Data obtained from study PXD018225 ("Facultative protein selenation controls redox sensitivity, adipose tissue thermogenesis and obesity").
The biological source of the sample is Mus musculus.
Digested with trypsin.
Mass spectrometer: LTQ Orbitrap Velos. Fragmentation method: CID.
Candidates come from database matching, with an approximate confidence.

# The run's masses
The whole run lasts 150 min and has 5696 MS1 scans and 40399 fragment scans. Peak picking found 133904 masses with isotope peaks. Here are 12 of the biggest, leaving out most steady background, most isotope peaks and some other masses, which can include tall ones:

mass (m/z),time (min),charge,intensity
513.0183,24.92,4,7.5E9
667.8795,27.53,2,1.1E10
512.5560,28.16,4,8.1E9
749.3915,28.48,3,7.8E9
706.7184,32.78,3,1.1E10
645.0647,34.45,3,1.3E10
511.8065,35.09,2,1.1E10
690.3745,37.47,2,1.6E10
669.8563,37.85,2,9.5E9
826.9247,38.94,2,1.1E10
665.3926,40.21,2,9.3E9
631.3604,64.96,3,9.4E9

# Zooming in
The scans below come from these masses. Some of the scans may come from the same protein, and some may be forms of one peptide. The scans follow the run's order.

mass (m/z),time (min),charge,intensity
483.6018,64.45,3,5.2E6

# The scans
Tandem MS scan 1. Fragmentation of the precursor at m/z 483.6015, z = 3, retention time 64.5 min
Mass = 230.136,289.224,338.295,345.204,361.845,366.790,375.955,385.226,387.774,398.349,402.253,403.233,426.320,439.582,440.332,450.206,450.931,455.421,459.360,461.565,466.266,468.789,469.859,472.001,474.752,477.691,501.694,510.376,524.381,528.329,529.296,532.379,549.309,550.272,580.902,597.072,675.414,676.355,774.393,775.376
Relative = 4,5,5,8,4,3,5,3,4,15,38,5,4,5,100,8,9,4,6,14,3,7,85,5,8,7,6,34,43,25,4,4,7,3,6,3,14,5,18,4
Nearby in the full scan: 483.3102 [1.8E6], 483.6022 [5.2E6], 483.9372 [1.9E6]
Peak labels:
y3 402.25
y4 549.31
y7 774.39
b3 528.33
b4 675.41
y3-17 385.23
Peptide: [+229.1629]-LNAFGN[-17.0265]AFLNR
Certainty: long shot, 35%
From: EH domain-containing protein 1 (Ehd1, Q9WVK4) (or a close relative), if the peptide is right

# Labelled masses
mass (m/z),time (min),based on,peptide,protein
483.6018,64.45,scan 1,[+229.1629]-LNAFGN[-17.0265]AFLNR (only a guess),"Ehd1 (or a close relative), if the peptide is right"